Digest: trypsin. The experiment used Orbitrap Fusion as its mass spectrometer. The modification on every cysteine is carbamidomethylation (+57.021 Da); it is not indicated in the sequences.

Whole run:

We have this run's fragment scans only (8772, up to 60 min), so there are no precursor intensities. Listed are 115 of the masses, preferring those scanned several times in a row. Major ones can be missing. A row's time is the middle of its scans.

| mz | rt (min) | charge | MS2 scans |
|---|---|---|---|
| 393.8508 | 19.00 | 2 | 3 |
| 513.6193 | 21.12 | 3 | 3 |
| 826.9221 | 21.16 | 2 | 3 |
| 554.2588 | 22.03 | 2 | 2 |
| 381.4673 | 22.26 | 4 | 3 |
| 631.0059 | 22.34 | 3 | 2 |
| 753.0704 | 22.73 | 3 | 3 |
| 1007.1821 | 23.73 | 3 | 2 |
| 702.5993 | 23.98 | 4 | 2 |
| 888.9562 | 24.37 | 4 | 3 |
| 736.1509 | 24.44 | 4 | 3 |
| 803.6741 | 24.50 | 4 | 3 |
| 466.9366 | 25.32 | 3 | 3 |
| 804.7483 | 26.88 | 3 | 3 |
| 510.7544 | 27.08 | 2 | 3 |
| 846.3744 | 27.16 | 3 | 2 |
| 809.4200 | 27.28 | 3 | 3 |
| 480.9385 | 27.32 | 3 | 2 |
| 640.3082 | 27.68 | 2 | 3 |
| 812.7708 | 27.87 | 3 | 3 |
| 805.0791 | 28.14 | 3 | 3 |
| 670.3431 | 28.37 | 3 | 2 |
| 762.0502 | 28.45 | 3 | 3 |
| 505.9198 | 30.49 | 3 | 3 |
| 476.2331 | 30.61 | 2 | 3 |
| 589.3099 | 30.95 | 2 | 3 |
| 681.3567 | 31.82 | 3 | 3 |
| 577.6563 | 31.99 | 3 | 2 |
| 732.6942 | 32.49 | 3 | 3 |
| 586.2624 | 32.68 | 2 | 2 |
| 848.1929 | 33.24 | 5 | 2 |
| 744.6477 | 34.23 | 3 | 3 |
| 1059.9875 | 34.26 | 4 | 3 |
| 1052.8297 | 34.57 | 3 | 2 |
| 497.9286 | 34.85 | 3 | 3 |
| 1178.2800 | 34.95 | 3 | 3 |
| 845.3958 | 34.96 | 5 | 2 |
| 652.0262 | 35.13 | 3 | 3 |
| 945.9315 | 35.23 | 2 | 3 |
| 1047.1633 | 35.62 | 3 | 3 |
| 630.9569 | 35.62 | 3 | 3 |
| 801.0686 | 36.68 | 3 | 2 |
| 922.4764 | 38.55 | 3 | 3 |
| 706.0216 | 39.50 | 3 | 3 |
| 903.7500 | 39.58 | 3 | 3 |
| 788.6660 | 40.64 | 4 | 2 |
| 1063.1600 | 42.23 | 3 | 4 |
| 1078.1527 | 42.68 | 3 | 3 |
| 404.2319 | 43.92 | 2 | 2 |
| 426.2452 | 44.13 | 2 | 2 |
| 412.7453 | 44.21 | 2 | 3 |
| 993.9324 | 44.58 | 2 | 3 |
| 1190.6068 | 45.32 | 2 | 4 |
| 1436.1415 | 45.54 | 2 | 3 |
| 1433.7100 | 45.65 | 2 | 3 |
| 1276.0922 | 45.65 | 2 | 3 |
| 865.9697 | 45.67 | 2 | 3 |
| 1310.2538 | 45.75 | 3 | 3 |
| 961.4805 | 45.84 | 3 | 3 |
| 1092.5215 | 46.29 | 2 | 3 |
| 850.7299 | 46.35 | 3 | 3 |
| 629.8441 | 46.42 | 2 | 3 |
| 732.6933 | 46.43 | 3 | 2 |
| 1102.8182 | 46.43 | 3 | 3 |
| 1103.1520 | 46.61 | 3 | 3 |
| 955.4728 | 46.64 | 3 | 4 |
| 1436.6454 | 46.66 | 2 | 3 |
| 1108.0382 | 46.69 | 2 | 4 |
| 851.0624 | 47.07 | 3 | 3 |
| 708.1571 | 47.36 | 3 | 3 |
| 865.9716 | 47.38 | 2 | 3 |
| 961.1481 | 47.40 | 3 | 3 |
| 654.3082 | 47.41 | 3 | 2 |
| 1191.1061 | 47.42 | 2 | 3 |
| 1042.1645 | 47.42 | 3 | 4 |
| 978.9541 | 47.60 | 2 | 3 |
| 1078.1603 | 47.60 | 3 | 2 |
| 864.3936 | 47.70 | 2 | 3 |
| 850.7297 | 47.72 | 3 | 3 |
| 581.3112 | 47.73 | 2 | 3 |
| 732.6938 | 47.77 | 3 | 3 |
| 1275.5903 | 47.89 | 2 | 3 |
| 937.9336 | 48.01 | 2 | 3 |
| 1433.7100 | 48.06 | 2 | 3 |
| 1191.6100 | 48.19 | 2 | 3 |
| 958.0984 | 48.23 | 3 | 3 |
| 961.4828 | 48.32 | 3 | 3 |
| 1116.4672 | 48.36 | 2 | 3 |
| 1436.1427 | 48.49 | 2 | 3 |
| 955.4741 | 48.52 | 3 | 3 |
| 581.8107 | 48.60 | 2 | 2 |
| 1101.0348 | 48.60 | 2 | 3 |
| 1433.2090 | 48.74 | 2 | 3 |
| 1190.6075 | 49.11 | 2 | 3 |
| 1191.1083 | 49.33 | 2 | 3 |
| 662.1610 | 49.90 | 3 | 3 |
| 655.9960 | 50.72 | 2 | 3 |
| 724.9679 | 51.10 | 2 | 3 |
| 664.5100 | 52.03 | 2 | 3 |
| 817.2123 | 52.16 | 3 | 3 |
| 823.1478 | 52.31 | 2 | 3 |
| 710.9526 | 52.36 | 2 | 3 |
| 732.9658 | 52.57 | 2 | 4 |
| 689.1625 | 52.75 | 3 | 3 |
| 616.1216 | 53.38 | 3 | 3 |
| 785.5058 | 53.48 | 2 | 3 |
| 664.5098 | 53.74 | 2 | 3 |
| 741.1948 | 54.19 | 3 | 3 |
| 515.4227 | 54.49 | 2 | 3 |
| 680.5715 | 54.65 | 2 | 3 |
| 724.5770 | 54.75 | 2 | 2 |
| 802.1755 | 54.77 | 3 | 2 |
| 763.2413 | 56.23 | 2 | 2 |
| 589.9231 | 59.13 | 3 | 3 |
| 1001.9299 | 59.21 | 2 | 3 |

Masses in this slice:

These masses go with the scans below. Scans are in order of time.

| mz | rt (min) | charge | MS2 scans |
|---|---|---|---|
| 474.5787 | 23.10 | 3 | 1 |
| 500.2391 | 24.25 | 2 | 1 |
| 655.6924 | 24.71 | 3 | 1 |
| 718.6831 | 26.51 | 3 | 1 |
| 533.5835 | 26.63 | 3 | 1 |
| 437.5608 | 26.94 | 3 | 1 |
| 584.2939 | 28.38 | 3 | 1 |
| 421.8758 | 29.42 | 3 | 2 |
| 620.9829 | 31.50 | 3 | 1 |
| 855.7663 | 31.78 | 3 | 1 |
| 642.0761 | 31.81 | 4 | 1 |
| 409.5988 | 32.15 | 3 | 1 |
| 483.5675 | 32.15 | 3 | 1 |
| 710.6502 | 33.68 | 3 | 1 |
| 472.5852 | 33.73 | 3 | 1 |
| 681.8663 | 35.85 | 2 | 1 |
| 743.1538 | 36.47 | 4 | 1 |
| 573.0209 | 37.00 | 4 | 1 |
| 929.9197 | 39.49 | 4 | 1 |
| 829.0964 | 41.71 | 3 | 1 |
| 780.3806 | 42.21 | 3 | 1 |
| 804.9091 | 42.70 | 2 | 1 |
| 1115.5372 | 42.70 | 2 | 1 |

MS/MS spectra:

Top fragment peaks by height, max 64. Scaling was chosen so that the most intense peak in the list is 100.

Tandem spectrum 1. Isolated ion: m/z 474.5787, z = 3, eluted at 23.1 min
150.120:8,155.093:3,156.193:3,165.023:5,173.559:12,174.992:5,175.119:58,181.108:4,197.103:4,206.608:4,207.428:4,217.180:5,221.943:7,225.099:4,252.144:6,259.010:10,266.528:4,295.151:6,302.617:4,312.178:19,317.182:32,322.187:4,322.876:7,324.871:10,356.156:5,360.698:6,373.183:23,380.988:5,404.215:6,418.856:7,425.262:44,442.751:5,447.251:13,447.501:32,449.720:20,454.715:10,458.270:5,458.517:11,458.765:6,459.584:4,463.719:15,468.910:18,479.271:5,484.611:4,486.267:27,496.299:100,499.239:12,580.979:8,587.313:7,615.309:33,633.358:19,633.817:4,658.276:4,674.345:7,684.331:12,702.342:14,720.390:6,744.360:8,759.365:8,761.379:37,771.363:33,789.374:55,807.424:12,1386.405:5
Peptide candidates: {"RSELESSHALHR": 0.99}
Fragment ions:
- y(1), 175.119
- int(SH-CO), 197.103
- int(SH), 225.099
- y(2)-NH3, 295.151
- y(2), 312.178
- y(5)++, 317.182
- int(HAL), 322.187
- b(3)-NH3, 356.156
- y(6)++, 360.698
- b(3), 373.183
- y(7)++, 404.215
- y(3), 425.262
- b(8)-H2O++, 454.715
- a(4), 458.270
- b(8)++, 463.719
- y(4)-NH3, 479.271
- b(4), 486.267
- y(4), 496.299
- b(9)++, 499.239
- a(5), 587.313
- b(5), 615.309
- y(5), 633.358
- a(6), 674.345
- b(6)-H2O, 684.331
- b(6), 702.342
- y(6), 720.390
- a(7), 761.379
- b(7)-H2O, 771.363
- b(7), 789.374
- y(7), 807.424

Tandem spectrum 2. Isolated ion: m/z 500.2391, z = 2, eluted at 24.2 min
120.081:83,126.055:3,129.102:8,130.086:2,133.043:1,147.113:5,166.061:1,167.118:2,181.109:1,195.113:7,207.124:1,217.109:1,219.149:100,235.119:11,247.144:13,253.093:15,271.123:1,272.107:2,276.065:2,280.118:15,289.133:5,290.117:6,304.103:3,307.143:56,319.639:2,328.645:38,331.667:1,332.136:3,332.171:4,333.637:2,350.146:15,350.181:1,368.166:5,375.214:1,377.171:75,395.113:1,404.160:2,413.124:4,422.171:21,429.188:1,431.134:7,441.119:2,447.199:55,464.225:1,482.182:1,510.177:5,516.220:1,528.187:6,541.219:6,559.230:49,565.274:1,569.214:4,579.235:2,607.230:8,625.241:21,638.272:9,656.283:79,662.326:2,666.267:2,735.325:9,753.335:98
Peptide candidates: {"FVPPHDCK": 0.99}
Fragment ions:
- imm(F), 120.081
- y(1)-H2O, 129.102
- y(1)-NH3, 130.086
- imm(C(cam)), 133.043
- y(1), 147.113
- int(PP-CO), 167.118
- int(PP), 195.113
- int(PH-CO), 207.124
- a(2), 219.149
- int(PH), 235.119
- b(2), 247.144
- int(HD), 253.093
- int(DC), 276.065
- y(4)++, 280.118
- y(2)-H2O, 289.133
- y(2)-NH3, 290.117
- y(2), 307.143
- y(5)-H2O++, 319.639
- y(5)++, 328.645
- int(PPH), 332.171
- int(PHD), 350.146
- y(6)-H2O++, 368.166
- y(6)++, 377.171
- y(3)-H2O, 404.160
- int(HDC), 413.124
- y(3), 422.171
- int(PPHD), 447.199
- int(PHDC), 510.177
- y(4)-H2O, 541.219
- y(4), 559.230
- int(PPHDC), 607.230
- y(5)-H2O, 638.272
- y(5), 656.283
- y(6)-H2O, 735.325
- y(6), 753.335

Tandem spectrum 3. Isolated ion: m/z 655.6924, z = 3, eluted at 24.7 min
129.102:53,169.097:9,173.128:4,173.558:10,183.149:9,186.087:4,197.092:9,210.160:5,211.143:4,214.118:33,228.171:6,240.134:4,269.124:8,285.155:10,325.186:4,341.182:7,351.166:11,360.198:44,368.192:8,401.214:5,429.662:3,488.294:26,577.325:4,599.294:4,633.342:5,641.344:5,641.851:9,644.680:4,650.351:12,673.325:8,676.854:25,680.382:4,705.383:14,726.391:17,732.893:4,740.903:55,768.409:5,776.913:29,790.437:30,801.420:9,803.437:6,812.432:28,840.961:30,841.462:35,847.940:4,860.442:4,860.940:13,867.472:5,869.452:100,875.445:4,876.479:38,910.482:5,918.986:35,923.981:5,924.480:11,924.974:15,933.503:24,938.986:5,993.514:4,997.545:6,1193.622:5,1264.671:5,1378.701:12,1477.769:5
Peptide candidates: {"VNATVAQQRPVPTDQGRK": 0.99}
Fragment ions:
- y(1)-H2O, 129.102
- int(NA), 186.087
- b(2)-NH3, 197.092
- b(2), 214.118
- b(3), 285.155
- b(4)-H2O, 368.192
- y(7)++, 401.214
- y(4), 488.294
- y(10)++, 577.325
- y(12)++, 705.383
- y(13)++, 740.903
- y(14)++, 790.437
- y(7), 801.420
- b(8), 812.432
- y(15)++, 840.961
- y(15)++ iso1, 841.462
- y(16)-H2O++, 867.472
- y(16)++, 876.479
- y(17)++, 933.503
- y(9), 997.545
- y(11)-NH3, 1264.671
- b(14), 1477.769

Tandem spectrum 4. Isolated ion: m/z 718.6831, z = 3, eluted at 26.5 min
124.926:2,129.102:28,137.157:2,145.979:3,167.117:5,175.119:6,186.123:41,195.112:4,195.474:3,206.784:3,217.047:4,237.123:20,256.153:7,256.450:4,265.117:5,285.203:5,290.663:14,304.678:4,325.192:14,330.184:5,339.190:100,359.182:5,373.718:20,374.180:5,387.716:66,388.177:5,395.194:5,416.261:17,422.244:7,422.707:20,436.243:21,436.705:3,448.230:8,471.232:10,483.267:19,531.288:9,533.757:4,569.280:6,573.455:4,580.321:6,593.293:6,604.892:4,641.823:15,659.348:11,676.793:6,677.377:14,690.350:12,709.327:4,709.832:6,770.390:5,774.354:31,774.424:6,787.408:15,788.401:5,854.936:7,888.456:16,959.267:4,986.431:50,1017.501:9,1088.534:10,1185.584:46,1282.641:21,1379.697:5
Peptide candidates: {"RKES[+79.9663]PPPPPAETQQDGALR": 0.95}
Fragment ions:
- int(PP-CO), 167.117
- y(1), 175.119
- int(PP), 195.112
- b(2), 285.203
- b(5)-H3PO4++, 290.663
- b(6)-H3PO4++, 339.190
- b(7)-H3PO4++, 387.716
- b(6)++, 388.177
- int(PPAE), 395.194
- y(4), 416.261
- b(8)-H3PO4++, 436.243
- b(7)++, 436.705
- b(4)-H3PO4, 483.267
- y(5), 531.288
- b(9)++, 533.757
- b(10)++, 569.280
- b(5)-H3PO4, 580.321
- y(11)++, 593.293
- y(12)++, 641.823
- y(6), 659.348
- b(6)-H3PO4, 677.377
- y(13)++, 690.350
- b(7)-H3PO4, 774.424
- y(7), 787.408
- y(8), 888.456
- y(9), 1017.501
- y(10), 1088.534
- y(11), 1185.584
- y(12), 1282.641
- y(13), 1379.697

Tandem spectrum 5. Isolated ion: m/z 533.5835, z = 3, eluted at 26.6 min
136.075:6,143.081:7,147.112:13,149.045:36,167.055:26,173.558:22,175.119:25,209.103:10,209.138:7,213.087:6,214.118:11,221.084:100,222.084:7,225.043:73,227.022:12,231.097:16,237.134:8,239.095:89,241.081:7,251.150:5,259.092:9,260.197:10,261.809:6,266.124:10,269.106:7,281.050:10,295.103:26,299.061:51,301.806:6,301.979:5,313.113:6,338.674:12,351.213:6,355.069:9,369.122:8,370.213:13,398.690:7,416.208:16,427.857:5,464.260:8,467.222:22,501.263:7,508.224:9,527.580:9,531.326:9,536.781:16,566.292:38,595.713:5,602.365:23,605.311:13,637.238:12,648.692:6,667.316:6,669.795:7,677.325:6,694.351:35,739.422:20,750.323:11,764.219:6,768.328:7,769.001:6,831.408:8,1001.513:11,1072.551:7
Peptide candidates: {"EEMHAGLHQVYER": 0.99}
Fragment ions:
- imm(Y), 136.075
- y(1), 175.119
- a(2), 231.097
- b(2)-H2O, 241.081
- b(2), 259.092
- int(HAG), 266.124
- y(5)-H2O++, 338.674
- y(6)++, 416.208
- y(3), 467.222
- y(8)++, 501.263
- b(9)-H2O++, 508.224
- parent-H2O+++, 527.580
- y(9)++, 536.781
- y(4), 566.292
- y(10)++, 605.311
- b(6)-H2O, 637.238
- y(5)-NH3, 677.325
- y(5), 694.351
- b(7)-H2O, 750.323
- b(7), 768.328
- y(6), 831.408
- y(8), 1001.513
- y(9), 1072.551

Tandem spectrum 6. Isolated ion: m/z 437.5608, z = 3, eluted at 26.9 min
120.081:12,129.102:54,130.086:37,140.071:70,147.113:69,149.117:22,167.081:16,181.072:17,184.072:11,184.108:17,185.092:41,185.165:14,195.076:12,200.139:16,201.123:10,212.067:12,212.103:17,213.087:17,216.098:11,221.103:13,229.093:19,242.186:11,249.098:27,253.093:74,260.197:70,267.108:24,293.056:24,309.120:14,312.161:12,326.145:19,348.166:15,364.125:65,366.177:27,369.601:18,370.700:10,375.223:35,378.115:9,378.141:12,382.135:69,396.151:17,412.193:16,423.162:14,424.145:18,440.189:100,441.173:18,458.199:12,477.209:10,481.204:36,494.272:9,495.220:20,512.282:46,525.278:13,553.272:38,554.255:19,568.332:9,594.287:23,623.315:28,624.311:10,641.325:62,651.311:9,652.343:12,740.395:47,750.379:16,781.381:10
Peptide candidates: {"QTNNLVEHDLK": 0.99}
Fragment ions:
- y(1)-H2O, 129.102
- y(1)-NH3, 130.086
- y(1), 147.113
- b(2)-H2O, 212.103
- b(2)-NH3, 213.087
- int(TN), 216.098
- int(NN), 229.093
- y(2)-H2O, 242.186
- int(EH-H2O), 249.098
- int(HD), 253.093
- y(2), 260.197
- int(EH), 267.108
- y(5)-H2O++, 312.161
- b(3)-H2O, 326.145
- int(VEH-H2O), 348.166
- int(EHD-H2O), 364.125
- int(VEH), 366.177
- y(6)++, 370.700
- y(3), 375.223
- int(EHD), 382.135
- b(4)-H2O, 440.189
- b(4)-NH3, 441.173
- b(4), 458.199
- int(VEHD), 481.204
- y(4)-H2O, 494.272
- int(EHDL), 495.220
- y(4), 512.282
- b(5)-H2O, 553.272
- b(5)-NH3, 554.255
- y(5)-H2O, 623.315
- y(5), 641.325
- b(6)-H2O, 652.343
- y(6), 740.395
- b(7)-H2O, 781.381

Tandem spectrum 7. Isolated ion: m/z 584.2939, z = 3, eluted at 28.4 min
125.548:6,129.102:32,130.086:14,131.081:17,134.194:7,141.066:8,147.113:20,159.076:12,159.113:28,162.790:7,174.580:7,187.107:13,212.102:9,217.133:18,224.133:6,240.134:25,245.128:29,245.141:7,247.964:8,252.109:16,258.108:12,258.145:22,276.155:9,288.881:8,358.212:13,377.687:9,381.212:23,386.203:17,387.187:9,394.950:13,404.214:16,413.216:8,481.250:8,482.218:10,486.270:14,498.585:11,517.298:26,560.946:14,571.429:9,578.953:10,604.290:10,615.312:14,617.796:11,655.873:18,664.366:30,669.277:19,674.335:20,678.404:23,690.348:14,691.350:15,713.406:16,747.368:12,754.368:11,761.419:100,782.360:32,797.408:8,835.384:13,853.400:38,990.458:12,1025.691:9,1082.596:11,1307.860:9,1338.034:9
Peptide candidates: {"ASVNHCLAHPFIQEK": 0.99}
Fragment ions:
- y(1)-H2O, 129.102
- y(1)-NH3, 130.086
- a(2), 131.081
- b(2)-H2O, 141.066
- y(1), 147.113
- b(2), 159.076
- int(SV-CO), 159.113
- int(SV), 187.107
- int(PF-CO), 217.133
- b(3)-H2O, 240.134
- int(PF), 245.128
- int(NH), 252.109
- int(QE), 258.108
- b(3), 258.145
- y(2), 276.155
- int(PFI), 358.212
- y(6)++, 381.212
- y(3)-H2O, 386.203
- y(3)-NH3, 387.187
- y(3), 404.214
- int(HCLA), 482.218
- int(PFIQ), 486.270
- y(12)+++, 498.585
- y(4), 517.298
- int(PFIQE), 615.312
- b(11)++, 617.796
- y(5), 664.366
- b(6), 669.277
- b(12)++, 674.335
- y(11)++, 690.348
- y(12)++, 747.368
- a(7), 754.368
- y(6), 761.419
- b(7), 782.360
- b(8)-H2O, 835.384
- b(8), 853.400
- b(9), 990.458
- y(9), 1082.596

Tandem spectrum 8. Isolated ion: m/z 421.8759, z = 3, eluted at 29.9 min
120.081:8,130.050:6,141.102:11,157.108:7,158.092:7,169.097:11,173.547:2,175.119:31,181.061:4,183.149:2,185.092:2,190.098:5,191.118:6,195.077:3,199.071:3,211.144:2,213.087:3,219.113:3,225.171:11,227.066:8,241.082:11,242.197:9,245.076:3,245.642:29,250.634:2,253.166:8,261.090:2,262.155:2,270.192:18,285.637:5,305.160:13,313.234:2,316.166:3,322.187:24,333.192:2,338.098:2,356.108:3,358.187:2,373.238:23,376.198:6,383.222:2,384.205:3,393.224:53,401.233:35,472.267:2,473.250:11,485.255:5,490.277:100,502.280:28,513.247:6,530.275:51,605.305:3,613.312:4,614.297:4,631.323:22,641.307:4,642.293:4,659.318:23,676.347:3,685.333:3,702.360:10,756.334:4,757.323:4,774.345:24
Peptide candidates: {"RLMEEDPAFR": 0.99}
Fragment ions:
- imm(F), 120.081
- int(PA-CO), 141.102
- y(1)-H2O, 157.108
- y(1)-NH3, 158.092
- int(PA), 169.097
- y(1), 175.119
- int(DP-CO), 185.092
- int(AF-CO), 191.118
- int(DP), 213.087
- int(AF), 219.113
- int(ED-H2O), 227.066
- a(2), 242.197
- int(ED), 245.076
- y(4)++, 245.642
- b(2)-NH3, 253.166
- int(ME), 261.090
- b(2), 270.192
- y(2)-NH3, 305.160
- int(PAF), 316.166
- y(2), 322.187
- a(3), 373.238
- y(3)-NH3, 376.198
- b(3)-H2O, 383.222
- b(3)-NH3, 384.205
- y(3), 393.224
- b(3), 401.233
- y(4)-H2O, 472.267
- y(4)-NH3, 473.250
- y(4), 490.277
- a(4), 502.280
- b(4)-NH3, 513.247
- b(4), 530.275
- y(5), 605.305
- a(5), 631.323
- b(5)-H2O, 641.307
- b(5)-NH3, 642.293
- b(5), 659.318
- b(6)-H2O, 756.334
- b(6)-NH3, 757.323
- b(6), 774.345

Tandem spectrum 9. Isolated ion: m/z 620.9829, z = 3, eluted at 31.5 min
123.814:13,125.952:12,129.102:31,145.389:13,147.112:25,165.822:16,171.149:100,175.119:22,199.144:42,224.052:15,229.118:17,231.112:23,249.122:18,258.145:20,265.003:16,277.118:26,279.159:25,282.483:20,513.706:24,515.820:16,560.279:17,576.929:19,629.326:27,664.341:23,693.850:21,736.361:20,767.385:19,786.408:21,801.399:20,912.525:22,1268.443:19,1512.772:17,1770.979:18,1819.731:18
Peptide candidates: {"VVEFEESEAQLRPAEK": 0.90}
Fragment ions:
- y(1)-H2O, 129.102
- y(1), 147.112
- a(2), 171.149
- b(2), 199.144
- y(2)-H2O, 258.145
- y(11)++, 629.326
- y(12)++, 693.850
- y(13)++, 767.385
- y(8), 912.525

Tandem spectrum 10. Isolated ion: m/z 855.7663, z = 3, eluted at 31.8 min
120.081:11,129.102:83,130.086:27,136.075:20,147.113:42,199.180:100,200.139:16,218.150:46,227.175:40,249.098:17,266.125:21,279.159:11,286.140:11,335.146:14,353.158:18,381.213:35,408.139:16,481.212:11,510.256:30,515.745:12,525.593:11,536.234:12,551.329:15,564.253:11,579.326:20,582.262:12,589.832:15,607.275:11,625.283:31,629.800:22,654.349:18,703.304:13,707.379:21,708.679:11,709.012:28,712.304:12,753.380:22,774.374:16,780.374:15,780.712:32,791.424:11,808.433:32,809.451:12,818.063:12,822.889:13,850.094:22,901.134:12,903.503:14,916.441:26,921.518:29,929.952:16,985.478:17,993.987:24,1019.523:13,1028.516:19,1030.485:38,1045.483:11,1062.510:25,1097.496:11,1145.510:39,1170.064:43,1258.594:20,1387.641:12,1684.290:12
Peptide candidates: {"LLSQHQTIKEEIDNYKDEYAK": 0.99}
Fragment ions:
- y(1)-H2O, 129.102
- y(1)-NH3, 130.086
- imm(Y), 136.075
- y(1), 147.113
- a(2), 199.180
- y(2)-H2O, 200.139
- y(2), 218.150
- b(2), 227.175
- int(QH), 266.125
- int(SQH-H2O), 335.146
- int(SQH), 353.158
- y(3), 381.213
- int(DEY), 408.139
- int(SQHQ), 481.212
- y(4), 510.256
- y(8)++, 515.745
- int(YKDE), 536.234
- a(5), 551.329
- y(9)-H2O++, 564.253
- b(5), 579.326
- b(10)++, 589.832
- y(5)-H2O, 607.275
- y(5), 625.283
- y(10)++, 629.800
- b(11)++, 654.349
- b(6), 707.379
- y(6), 753.380
- y(19)+++, 780.374
- y(19)+++ iso1, 780.712
- b(7), 808.433
- y(13)++, 822.889
- parent-NH3+++, 850.094
- b(8)-H2O, 903.503
- y(7), 916.441
- b(8), 921.518
- y(15)++, 929.952
- y(16)-NH3++, 985.478
- y(16)++, 993.987
- b(17)-H2O++, 1019.523
- b(17)++, 1028.516
- y(8), 1030.485
- y(17)++, 1062.510
- y(9), 1145.510
- y(19)++, 1170.064
- y(10), 1258.594
- y(11), 1387.641

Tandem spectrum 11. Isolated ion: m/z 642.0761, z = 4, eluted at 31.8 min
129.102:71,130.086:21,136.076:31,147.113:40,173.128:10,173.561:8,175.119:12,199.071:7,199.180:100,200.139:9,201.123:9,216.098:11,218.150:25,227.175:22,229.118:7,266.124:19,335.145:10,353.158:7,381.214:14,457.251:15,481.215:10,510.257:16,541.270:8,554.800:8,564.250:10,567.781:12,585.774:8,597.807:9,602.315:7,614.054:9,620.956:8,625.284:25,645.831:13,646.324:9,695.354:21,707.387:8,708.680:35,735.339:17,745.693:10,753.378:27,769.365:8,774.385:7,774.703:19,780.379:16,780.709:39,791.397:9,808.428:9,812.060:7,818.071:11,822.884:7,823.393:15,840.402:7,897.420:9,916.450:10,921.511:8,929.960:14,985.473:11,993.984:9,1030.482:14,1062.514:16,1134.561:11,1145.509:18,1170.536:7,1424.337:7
Same neutral mass as scan 10, at another charge and at about the same time. Recurring here: that scan's y(7), y(8), y(9), y(13)++, y(15)++, y(16)++, y(17)++ and y(19)+++.
Peptide candidates: {"LLSQHQTIKEEIDNYKDEYAK": 0.99}
Fragment ions:
- y(1)-H2O, 129.102
- y(1)-NH3, 130.086
- imm(Y), 136.076
- y(1), 147.113
- a(2), 199.180
- y(2)-H2O, 200.139
- y(2)-NH3, 201.123
- int(SQ), 216.098
- y(2), 218.150
- b(2), 227.175
- int(ID), 229.118
- int(QH), 266.124
- int(SQH-H2O), 335.145
- int(SQH), 353.158
- y(3), 381.214
- int(SQHQ), 481.215
- y(4), 510.257
- y(9)-H2O++, 564.250
- y(5), 625.284
- b(11)-NH3++, 645.831
- b(6), 707.387
- y(17)+++, 708.680
- y(6), 753.378
- y(19)+++, 780.379
- y(19)+++ iso1, 780.709
- b(7)-NH3, 791.397
- b(7), 808.428
- y(20)+++, 818.071
- y(13)++, 822.884
- y(7), 916.450
- b(8), 921.511
- y(15)++, 929.960
- y(16)-NH3++, 985.473
- y(16)++, 993.984
- y(8), 1030.482
- y(17)++, 1062.514
- y(9), 1145.509

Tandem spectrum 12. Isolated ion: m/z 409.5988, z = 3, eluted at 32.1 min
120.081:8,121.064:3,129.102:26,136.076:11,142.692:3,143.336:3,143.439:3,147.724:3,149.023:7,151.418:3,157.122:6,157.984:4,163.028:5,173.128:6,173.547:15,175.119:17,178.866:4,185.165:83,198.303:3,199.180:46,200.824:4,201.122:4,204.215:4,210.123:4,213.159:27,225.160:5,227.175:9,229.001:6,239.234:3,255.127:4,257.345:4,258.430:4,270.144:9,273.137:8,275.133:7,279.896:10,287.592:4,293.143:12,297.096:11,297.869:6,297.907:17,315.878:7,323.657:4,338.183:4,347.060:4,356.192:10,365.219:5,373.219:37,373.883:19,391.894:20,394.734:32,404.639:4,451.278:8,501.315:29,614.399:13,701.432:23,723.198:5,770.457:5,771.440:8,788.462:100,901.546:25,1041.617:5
Peptide candidates: {"IVIISSIKPTR": 0.99}
Fragment ions:
- int(IS-CO), 173.128
- y(1), 175.119
- a(2), 185.165
- int(II-CO), 199.180
- int(IS), 201.122
- b(2), 213.159
- int(II), 227.175
- y(3)-NH3, 356.192
- y(3), 373.219
- y(7)++, 394.734
- y(8)++, 451.278
- y(4), 501.315
- y(5), 614.399
- y(6), 701.432
- y(7)-H2O, 770.457
- y(7)-NH3, 771.440
- y(7), 788.462
- y(8), 901.546

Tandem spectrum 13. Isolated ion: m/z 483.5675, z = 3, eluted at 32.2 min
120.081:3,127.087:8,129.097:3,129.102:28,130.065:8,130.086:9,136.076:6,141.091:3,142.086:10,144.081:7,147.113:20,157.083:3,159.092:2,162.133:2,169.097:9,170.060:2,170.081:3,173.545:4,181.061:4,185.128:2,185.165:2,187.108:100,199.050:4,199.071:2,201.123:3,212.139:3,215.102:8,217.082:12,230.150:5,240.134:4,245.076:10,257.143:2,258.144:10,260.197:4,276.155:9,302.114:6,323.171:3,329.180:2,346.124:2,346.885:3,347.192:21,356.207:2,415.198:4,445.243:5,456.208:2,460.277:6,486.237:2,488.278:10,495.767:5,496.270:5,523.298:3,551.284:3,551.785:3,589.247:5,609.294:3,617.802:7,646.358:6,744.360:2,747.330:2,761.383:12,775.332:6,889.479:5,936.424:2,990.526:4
Peptide candidates: {"DVDETKDWIAEK": 0.99}
Fragment ions:
- y(1)-H2O, 129.102
- y(1)-NH3, 130.086
- y(1), 147.113
- imm(W), 159.092
- int(IA), 185.128
- a(2), 187.108
- int(TK-H2O), 212.139
- b(2), 215.102
- int(DE-CO), 217.082
- int(TK), 230.150
- int(DE), 245.076
- y(2)-H2O, 258.144
- y(2), 276.155
- int(DW), 302.114
- y(3)-H2O, 329.180
- int(DET), 346.124
- y(3), 347.192
- int(DWI), 415.198
- y(7)++, 445.243
- y(4), 460.277
- int(DWIA), 486.237
- y(8)++, 495.767
- y(8)++ iso1, 496.270
- y(9)-H2O++, 551.284
- y(9)-H2O++ iso1, 551.785
- y(10)-NH3++, 609.294
- y(10)++, 617.802
- y(5), 646.358
- y(6)-NH3, 744.360
- y(6), 761.383
- y(7), 889.479
- y(8), 990.526

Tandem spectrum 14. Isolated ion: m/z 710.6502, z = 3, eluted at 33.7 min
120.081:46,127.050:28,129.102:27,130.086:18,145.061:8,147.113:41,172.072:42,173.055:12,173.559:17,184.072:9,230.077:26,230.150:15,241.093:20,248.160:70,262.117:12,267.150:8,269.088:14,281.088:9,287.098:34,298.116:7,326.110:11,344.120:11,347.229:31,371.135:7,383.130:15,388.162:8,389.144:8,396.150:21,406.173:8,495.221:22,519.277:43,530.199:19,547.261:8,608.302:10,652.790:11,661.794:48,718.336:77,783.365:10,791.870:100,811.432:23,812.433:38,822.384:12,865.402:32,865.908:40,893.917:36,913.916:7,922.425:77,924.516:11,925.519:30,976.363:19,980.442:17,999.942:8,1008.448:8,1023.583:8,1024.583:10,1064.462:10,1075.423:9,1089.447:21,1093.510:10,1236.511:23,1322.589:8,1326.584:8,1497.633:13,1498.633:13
Peptide candidates: {"GGGDGGFFLNDRDSTDGDVTK": 0.99}
Fragment ions:
- imm(F), 120.081
- y(1)-H2O, 129.102
- y(1)-NH3, 130.086
- int(GD-CO), 145.061
- y(1), 147.113
- b(3), 172.072
- int(GD), 173.055
- int(ND), 230.077
- y(2)-H2O, 230.150
- y(2), 248.160
- int(GGF), 262.117
- b(4)-H2O, 269.088
- b(4), 287.098
- b(5)-H2O, 326.110
- b(5), 344.120
- y(3), 347.229
- b(6)-H2O, 383.130
- y(5), 519.277
- b(7)-H2O, 530.199
- y(10)++, 547.261
- y(12)-H2O++, 652.790
- y(12)++, 661.794
- y(13)++, 718.336
- y(14)++, 791.870
- y(8), 822.384
- y(15)++, 865.402
- y(15)++ iso1, 865.908
- y(16)++, 893.917
- y(17)-NH3++, 913.916
- y(17)++, 922.425
- y(19)-NH3++, 999.942
- y(19)++, 1008.448
- y(10), 1093.510
- y(12), 1322.589

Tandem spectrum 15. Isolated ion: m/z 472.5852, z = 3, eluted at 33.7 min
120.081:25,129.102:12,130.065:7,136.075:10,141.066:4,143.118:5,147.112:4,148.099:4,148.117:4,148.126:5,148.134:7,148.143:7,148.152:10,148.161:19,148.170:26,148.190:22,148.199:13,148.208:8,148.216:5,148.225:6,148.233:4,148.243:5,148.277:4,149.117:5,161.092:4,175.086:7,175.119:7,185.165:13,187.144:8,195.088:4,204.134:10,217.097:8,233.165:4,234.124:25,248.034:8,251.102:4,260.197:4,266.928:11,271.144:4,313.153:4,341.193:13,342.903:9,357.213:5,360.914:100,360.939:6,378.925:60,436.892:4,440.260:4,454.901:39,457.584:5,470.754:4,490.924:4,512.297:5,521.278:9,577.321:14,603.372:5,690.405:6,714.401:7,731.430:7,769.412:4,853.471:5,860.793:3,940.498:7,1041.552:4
Peptide candidates: {"NFITSYLHVHGK": 0.99}
Fragment ions:
- imm(F), 120.081
- y(1)-H2O, 129.102
- imm(Y), 136.075
- y(1), 147.112
- y(2), 204.134
- a(2), 234.124
- y(3), 341.193
- y(4), 440.260
- y(8)++, 470.754
- y(9)++, 521.278
- y(5), 577.321
- y(6), 690.405
- y(7), 853.471
- y(8), 940.498
- y(9), 1041.552

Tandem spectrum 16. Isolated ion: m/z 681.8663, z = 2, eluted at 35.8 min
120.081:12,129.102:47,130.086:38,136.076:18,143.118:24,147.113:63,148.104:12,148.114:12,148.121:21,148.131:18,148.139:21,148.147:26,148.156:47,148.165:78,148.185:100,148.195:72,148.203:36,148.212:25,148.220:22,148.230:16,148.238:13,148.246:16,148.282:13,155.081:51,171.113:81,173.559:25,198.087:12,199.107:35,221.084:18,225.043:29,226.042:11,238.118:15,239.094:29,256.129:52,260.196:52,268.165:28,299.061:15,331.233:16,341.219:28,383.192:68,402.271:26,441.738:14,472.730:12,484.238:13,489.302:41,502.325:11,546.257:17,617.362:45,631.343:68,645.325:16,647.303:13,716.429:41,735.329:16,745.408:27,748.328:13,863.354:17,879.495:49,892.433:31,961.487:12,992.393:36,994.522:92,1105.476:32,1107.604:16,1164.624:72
Peptide candidates: {"TPGLDYVQSAALK": 0.99}
Fragment ions:
- y(1)-H2O, 129.102
- y(1)-NH3, 130.086
- imm(Y), 136.076
- y(1), 147.113
- y(1) iso1, 148.114
- int(PG), 155.081
- a(2), 171.113
- b(2), 199.107
- b(3)-H2O, 238.118
- b(3), 256.129
- y(2), 260.196
- int(PGL), 268.165
- y(3), 331.233
- int(PGLD), 383.192
- y(4), 402.271
- b(5), 484.238
- y(5), 489.302
- int(PGLDY), 546.257
- y(6), 617.362
- y(12)++, 631.343
- int(PGLDYV), 645.325
- b(6), 647.303
- y(7), 716.429
- y(8), 879.495
- y(9), 994.522
- y(10), 1107.604
- y(11), 1164.624

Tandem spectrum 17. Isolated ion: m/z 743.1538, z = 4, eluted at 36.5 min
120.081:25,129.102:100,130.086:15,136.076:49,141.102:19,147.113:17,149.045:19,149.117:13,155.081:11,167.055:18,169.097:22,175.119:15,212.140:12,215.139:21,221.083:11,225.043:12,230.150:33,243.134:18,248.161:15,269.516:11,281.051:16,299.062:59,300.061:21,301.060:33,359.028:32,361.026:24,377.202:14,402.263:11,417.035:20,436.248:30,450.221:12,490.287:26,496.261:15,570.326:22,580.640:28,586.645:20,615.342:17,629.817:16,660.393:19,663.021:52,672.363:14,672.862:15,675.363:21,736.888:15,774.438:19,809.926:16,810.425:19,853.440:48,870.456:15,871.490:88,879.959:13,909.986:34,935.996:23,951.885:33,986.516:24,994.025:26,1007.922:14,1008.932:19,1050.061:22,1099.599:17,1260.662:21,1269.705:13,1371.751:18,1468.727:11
Peptide candidates: {"TKKPDLHTAEVEHLTGILDPNGLIETK": 0.99}
Fragment ions:
- y(1)-H2O, 129.102
- y(1)-NH3, 130.086
- y(1), 147.113
- b(2)-H2O, 212.140
- b(2), 230.150
- y(2), 248.161
- y(3), 377.202
- y(8)++, 436.248
- y(4), 490.287
- b(13)+++, 496.261
- b(5), 570.326
- b(16)+++, 586.645
- y(6), 660.393
- b(12)++, 675.363
- y(7), 774.438
- b(16)-H2O++, 870.456
- y(8), 871.490
- y(9), 986.516
- b(19)++, 1050.061
- y(10), 1099.599
- y(12), 1269.705

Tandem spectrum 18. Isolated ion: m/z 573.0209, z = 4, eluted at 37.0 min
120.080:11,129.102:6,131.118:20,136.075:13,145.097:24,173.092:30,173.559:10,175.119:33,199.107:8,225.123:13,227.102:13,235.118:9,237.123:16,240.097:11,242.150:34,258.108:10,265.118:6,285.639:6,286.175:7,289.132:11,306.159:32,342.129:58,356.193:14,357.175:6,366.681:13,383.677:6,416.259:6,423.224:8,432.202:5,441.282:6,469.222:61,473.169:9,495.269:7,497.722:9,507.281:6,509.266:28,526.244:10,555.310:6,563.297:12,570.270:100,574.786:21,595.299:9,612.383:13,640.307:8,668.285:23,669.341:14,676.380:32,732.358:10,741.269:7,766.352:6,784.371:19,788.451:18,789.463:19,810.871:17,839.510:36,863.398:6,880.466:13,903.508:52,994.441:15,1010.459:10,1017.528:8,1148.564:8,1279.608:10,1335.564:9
Peptide candidates: {"TALPHNVFHMMPEDVTYMR": 0.99}
Fragment ions:
- imm(F), 120.080
- imm(Y), 136.075
- a(2), 145.097
- b(2), 173.092
- y(1), 175.119
- int(PE-CO), 199.107
- int(PE), 227.102
- y(3)++, 235.118
- int(TY-CO), 237.123
- int(TY), 265.118
- y(4)++, 285.639
- b(3), 286.175
- y(2)-NH3, 289.132
- y(2), 306.159
- int(PED), 342.129
- y(6)-H2O++, 383.677
- y(3), 469.222
- int(MPED), 473.169
- b(9)++, 509.266
- y(4), 570.270
- b(10)++, 574.786
- int(PHNVF), 595.299
- b(11)++, 640.307
- y(5), 669.341
- int(PHNVFH), 732.358
- y(6)-H2O, 766.352
- y(6), 784.371
- b(14)++, 810.871
- b(8), 880.466
- y(8), 1010.459
- b(9), 1017.528
- b(10), 1148.564
- b(11), 1279.608

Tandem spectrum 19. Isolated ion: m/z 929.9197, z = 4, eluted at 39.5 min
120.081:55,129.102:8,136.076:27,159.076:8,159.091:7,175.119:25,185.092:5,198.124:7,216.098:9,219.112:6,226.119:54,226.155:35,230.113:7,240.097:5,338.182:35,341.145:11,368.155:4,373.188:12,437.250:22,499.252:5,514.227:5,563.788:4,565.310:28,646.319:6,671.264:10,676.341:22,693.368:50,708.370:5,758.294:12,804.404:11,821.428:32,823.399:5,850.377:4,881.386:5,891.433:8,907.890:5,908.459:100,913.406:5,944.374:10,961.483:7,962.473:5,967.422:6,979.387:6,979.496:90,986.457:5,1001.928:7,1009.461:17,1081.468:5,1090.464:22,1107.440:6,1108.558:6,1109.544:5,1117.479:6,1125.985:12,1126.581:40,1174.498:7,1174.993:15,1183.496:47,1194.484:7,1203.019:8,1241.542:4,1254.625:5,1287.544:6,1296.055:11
Peptide candidates: {"DAPKSFTFDYSYWSHTSTEDPQFASQQQVYR": 0.99}
Fragment ions:
- imm(F), 120.081
- imm(Y), 136.076
- a(2), 159.076
- imm(W), 159.091
- y(1), 175.119
- int(PQ-CO), 198.124
- int(SQ), 216.098
- int(FA), 219.112
- int(PQ), 226.119
- int(PK), 226.155
- y(2), 338.182
- int(DPQ), 341.145
- int(PQF), 373.188
- y(3), 437.250
- b(5), 499.252
- y(9)++, 563.788
- y(4), 565.310
- b(6), 646.319
- y(11)++, 676.341
- y(5), 693.368
- int(PKSFTF), 708.370
- y(6)-NH3, 804.404
- y(6), 821.428
- y(7)-NH3, 891.433
- b(15)-H2O++, 907.890
- y(7), 908.459
- y(8)-H2O, 961.483
- y(8)-NH3, 962.473
- b(16)++, 967.422
- y(8), 979.496
- b(17)-H2O++, 1001.928
- b(9), 1009.461
- y(9)-H2O, 1108.558
- y(9)-NH3, 1109.544
- b(19)-NH3++, 1117.479
- b(19)++, 1125.985
- b(20)-H2O++, 1174.498
- b(20)-NH3++, 1174.993
- b(20)++, 1183.496
- b(11)-H2O, 1241.542
- y(10), 1254.625
- b(22)-NH3++, 1287.544
- b(22)++, 1296.055

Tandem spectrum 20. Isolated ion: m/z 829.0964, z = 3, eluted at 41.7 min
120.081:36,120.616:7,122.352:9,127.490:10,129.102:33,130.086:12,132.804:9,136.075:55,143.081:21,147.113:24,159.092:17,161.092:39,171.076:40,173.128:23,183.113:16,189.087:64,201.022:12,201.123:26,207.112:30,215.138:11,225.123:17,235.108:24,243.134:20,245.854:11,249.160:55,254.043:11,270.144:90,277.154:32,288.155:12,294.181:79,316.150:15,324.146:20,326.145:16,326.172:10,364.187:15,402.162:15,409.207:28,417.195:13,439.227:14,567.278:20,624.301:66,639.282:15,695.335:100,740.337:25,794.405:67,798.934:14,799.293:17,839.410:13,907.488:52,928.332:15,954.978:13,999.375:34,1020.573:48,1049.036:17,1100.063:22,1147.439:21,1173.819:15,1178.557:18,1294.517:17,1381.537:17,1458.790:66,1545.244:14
Peptide candidates: {"STVTSIDWHPNNILLVAGSADFK": 0.99}
Fragment ions:
- imm(F), 120.081
- y(1)-H2O, 129.102
- y(1)-NH3, 130.086
- y(1), 147.113
- imm(W), 159.092
- a(2), 161.092
- b(2)-H2O, 171.076
- int(TV-CO), 173.128
- int(TV-H2O), 183.113
- b(2), 189.087
- int(TV), 201.123
- b(3)-H2O, 270.144
- y(2)-NH3, 277.154
- b(3), 288.155
- y(2), 294.181
- int(SID), 316.150
- int(WH), 324.146
- int(PNN), 326.145
- y(3), 409.207
- int(TSID), 417.195
- int(PNNI), 439.227
- y(5), 567.278
- y(6), 624.301
- y(7), 695.335
- y(8), 794.405
- y(9), 907.488
- y(10), 1020.573
- y(19)++, 1049.036
- y(14), 1458.790

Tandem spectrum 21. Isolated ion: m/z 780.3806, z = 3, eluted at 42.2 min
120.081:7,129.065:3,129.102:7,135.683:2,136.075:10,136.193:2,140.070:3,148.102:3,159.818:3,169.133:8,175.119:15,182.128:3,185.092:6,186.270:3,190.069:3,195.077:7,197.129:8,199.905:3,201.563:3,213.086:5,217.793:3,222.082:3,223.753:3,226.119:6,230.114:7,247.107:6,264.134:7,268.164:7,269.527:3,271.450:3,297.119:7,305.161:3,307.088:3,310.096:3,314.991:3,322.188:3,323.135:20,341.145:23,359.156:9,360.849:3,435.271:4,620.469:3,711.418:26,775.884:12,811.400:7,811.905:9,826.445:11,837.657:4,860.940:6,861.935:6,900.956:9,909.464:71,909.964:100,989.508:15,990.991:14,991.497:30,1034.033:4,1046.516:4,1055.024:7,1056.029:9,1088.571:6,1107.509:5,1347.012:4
Peptide candidates: not identified

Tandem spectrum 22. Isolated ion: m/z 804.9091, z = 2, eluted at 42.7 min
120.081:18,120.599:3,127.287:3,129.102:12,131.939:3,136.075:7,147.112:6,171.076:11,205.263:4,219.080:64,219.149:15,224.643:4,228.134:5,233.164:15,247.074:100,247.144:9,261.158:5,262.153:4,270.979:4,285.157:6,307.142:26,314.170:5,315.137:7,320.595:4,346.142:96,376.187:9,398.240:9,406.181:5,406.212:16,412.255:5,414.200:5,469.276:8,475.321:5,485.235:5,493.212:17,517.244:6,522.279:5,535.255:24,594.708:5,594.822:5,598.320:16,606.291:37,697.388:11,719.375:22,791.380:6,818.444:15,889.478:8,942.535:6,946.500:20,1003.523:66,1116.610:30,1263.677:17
Peptide candidates: {"DMVFIGGAVLAEVCK": 0.99}
Fragment ions:
- imm(F), 120.081
- y(1)-H2O, 129.102
- y(1), 147.112
- a(2), 219.080
- int(VF-CO), 219.149
- int(IGG), 228.134
- int(FI-CO), 233.164
- b(2), 247.074
- int(VF), 247.144
- int(FI), 261.158
- int(GGAV), 285.157
- y(2), 307.142
- int(LAE), 314.170
- b(3), 346.142
- y(3), 406.212
- b(4), 493.212
- y(4)-H2O, 517.244
- y(4), 535.255
- b(5), 606.291
- y(6), 719.375
- b(8), 791.380
- y(7), 818.444
- y(8), 889.478
- y(9), 946.500
- b(10), 1003.523
- y(11), 1116.610
- y(12), 1263.677

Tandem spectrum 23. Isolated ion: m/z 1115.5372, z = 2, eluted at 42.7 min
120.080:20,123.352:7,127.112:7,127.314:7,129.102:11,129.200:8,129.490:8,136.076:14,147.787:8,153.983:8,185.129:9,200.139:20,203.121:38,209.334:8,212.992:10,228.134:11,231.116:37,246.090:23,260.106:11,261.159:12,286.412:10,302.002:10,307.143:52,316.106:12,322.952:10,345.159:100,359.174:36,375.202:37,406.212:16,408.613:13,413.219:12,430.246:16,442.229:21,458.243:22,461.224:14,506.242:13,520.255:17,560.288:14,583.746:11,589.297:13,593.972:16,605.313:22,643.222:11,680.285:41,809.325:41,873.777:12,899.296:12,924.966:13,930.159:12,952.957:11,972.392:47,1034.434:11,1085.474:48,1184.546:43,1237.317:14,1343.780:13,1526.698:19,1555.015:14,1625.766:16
Peptide candidates: {"VMNLFVDNLVLYECNVCK": 0.99}
Fragment ions:
- imm(F), 120.080
- y(1)-H2O, 129.102
- imm(Y), 136.076
- int(NL-CO), 200.139
- a(2), 203.121
- int(NL), 228.134
- b(2), 231.116
- int(MN), 246.090
- int(VC), 260.106
- int(LF), 261.159
- y(2), 307.143
- b(3), 345.159
- int(MNL), 359.174
- int(NLF), 375.202
- y(3), 406.212
- a(4), 430.246
- int(VDNL), 442.229
- b(4), 458.243
- int(MNLF), 506.242
- y(4), 520.255
- b(5), 605.313
- y(5), 680.285
- y(6), 809.325
- y(7), 972.392
- y(8), 1085.474
- y(9), 1184.546
- y(12), 1526.698
- y(13), 1625.766

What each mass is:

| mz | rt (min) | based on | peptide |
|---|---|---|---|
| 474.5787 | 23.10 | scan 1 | RSELESSHALHR |
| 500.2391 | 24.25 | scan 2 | FVPPHDCK |
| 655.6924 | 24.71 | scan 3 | VNATVAQQRPVPTDQGRK |
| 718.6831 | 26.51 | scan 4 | RKES[+79.9663]PPPPPAETQQDGALR |
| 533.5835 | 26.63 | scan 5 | EEMHAGLHQVYER |
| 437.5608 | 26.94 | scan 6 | QTNNLVEHDLK |
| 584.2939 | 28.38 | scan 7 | ASVNHCLAHPFIQEK |
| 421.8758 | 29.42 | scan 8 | RLMEEDPAFR |
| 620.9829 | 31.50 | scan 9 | VVEFEESEAQLRPAEK |
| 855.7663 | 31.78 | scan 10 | LLSQHQTIKEEIDNYKDEYAK |
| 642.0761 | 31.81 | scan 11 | LLSQHQTIKEEIDNYKDEYAK |
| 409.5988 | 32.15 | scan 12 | IVIISSIKPTR |
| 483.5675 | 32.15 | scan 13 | DVDETKDWIAEK |
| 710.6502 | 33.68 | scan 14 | GGGDGGFFLNDRDSTDGDVTK |
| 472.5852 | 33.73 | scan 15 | NFITSYLHVHGK |
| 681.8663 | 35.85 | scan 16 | TPGLDYVQSAALK |
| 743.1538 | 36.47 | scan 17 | TKKPDLHTAEVEHLTGILDPNGLIETK |
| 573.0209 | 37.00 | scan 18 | TALPHNVFHMMPEDVTYMR |
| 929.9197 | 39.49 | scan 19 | DAPKSFTFDYSYWSHTSTEDPQFASQQQVYR |
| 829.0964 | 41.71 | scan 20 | STVTSIDWHPNNILLVAGSADFK |
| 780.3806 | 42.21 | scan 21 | unlabelled |
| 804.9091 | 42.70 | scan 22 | DMVFIGGAVLAEVCK |
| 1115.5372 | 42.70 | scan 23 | VMNLFVDNLVLYECNVCK |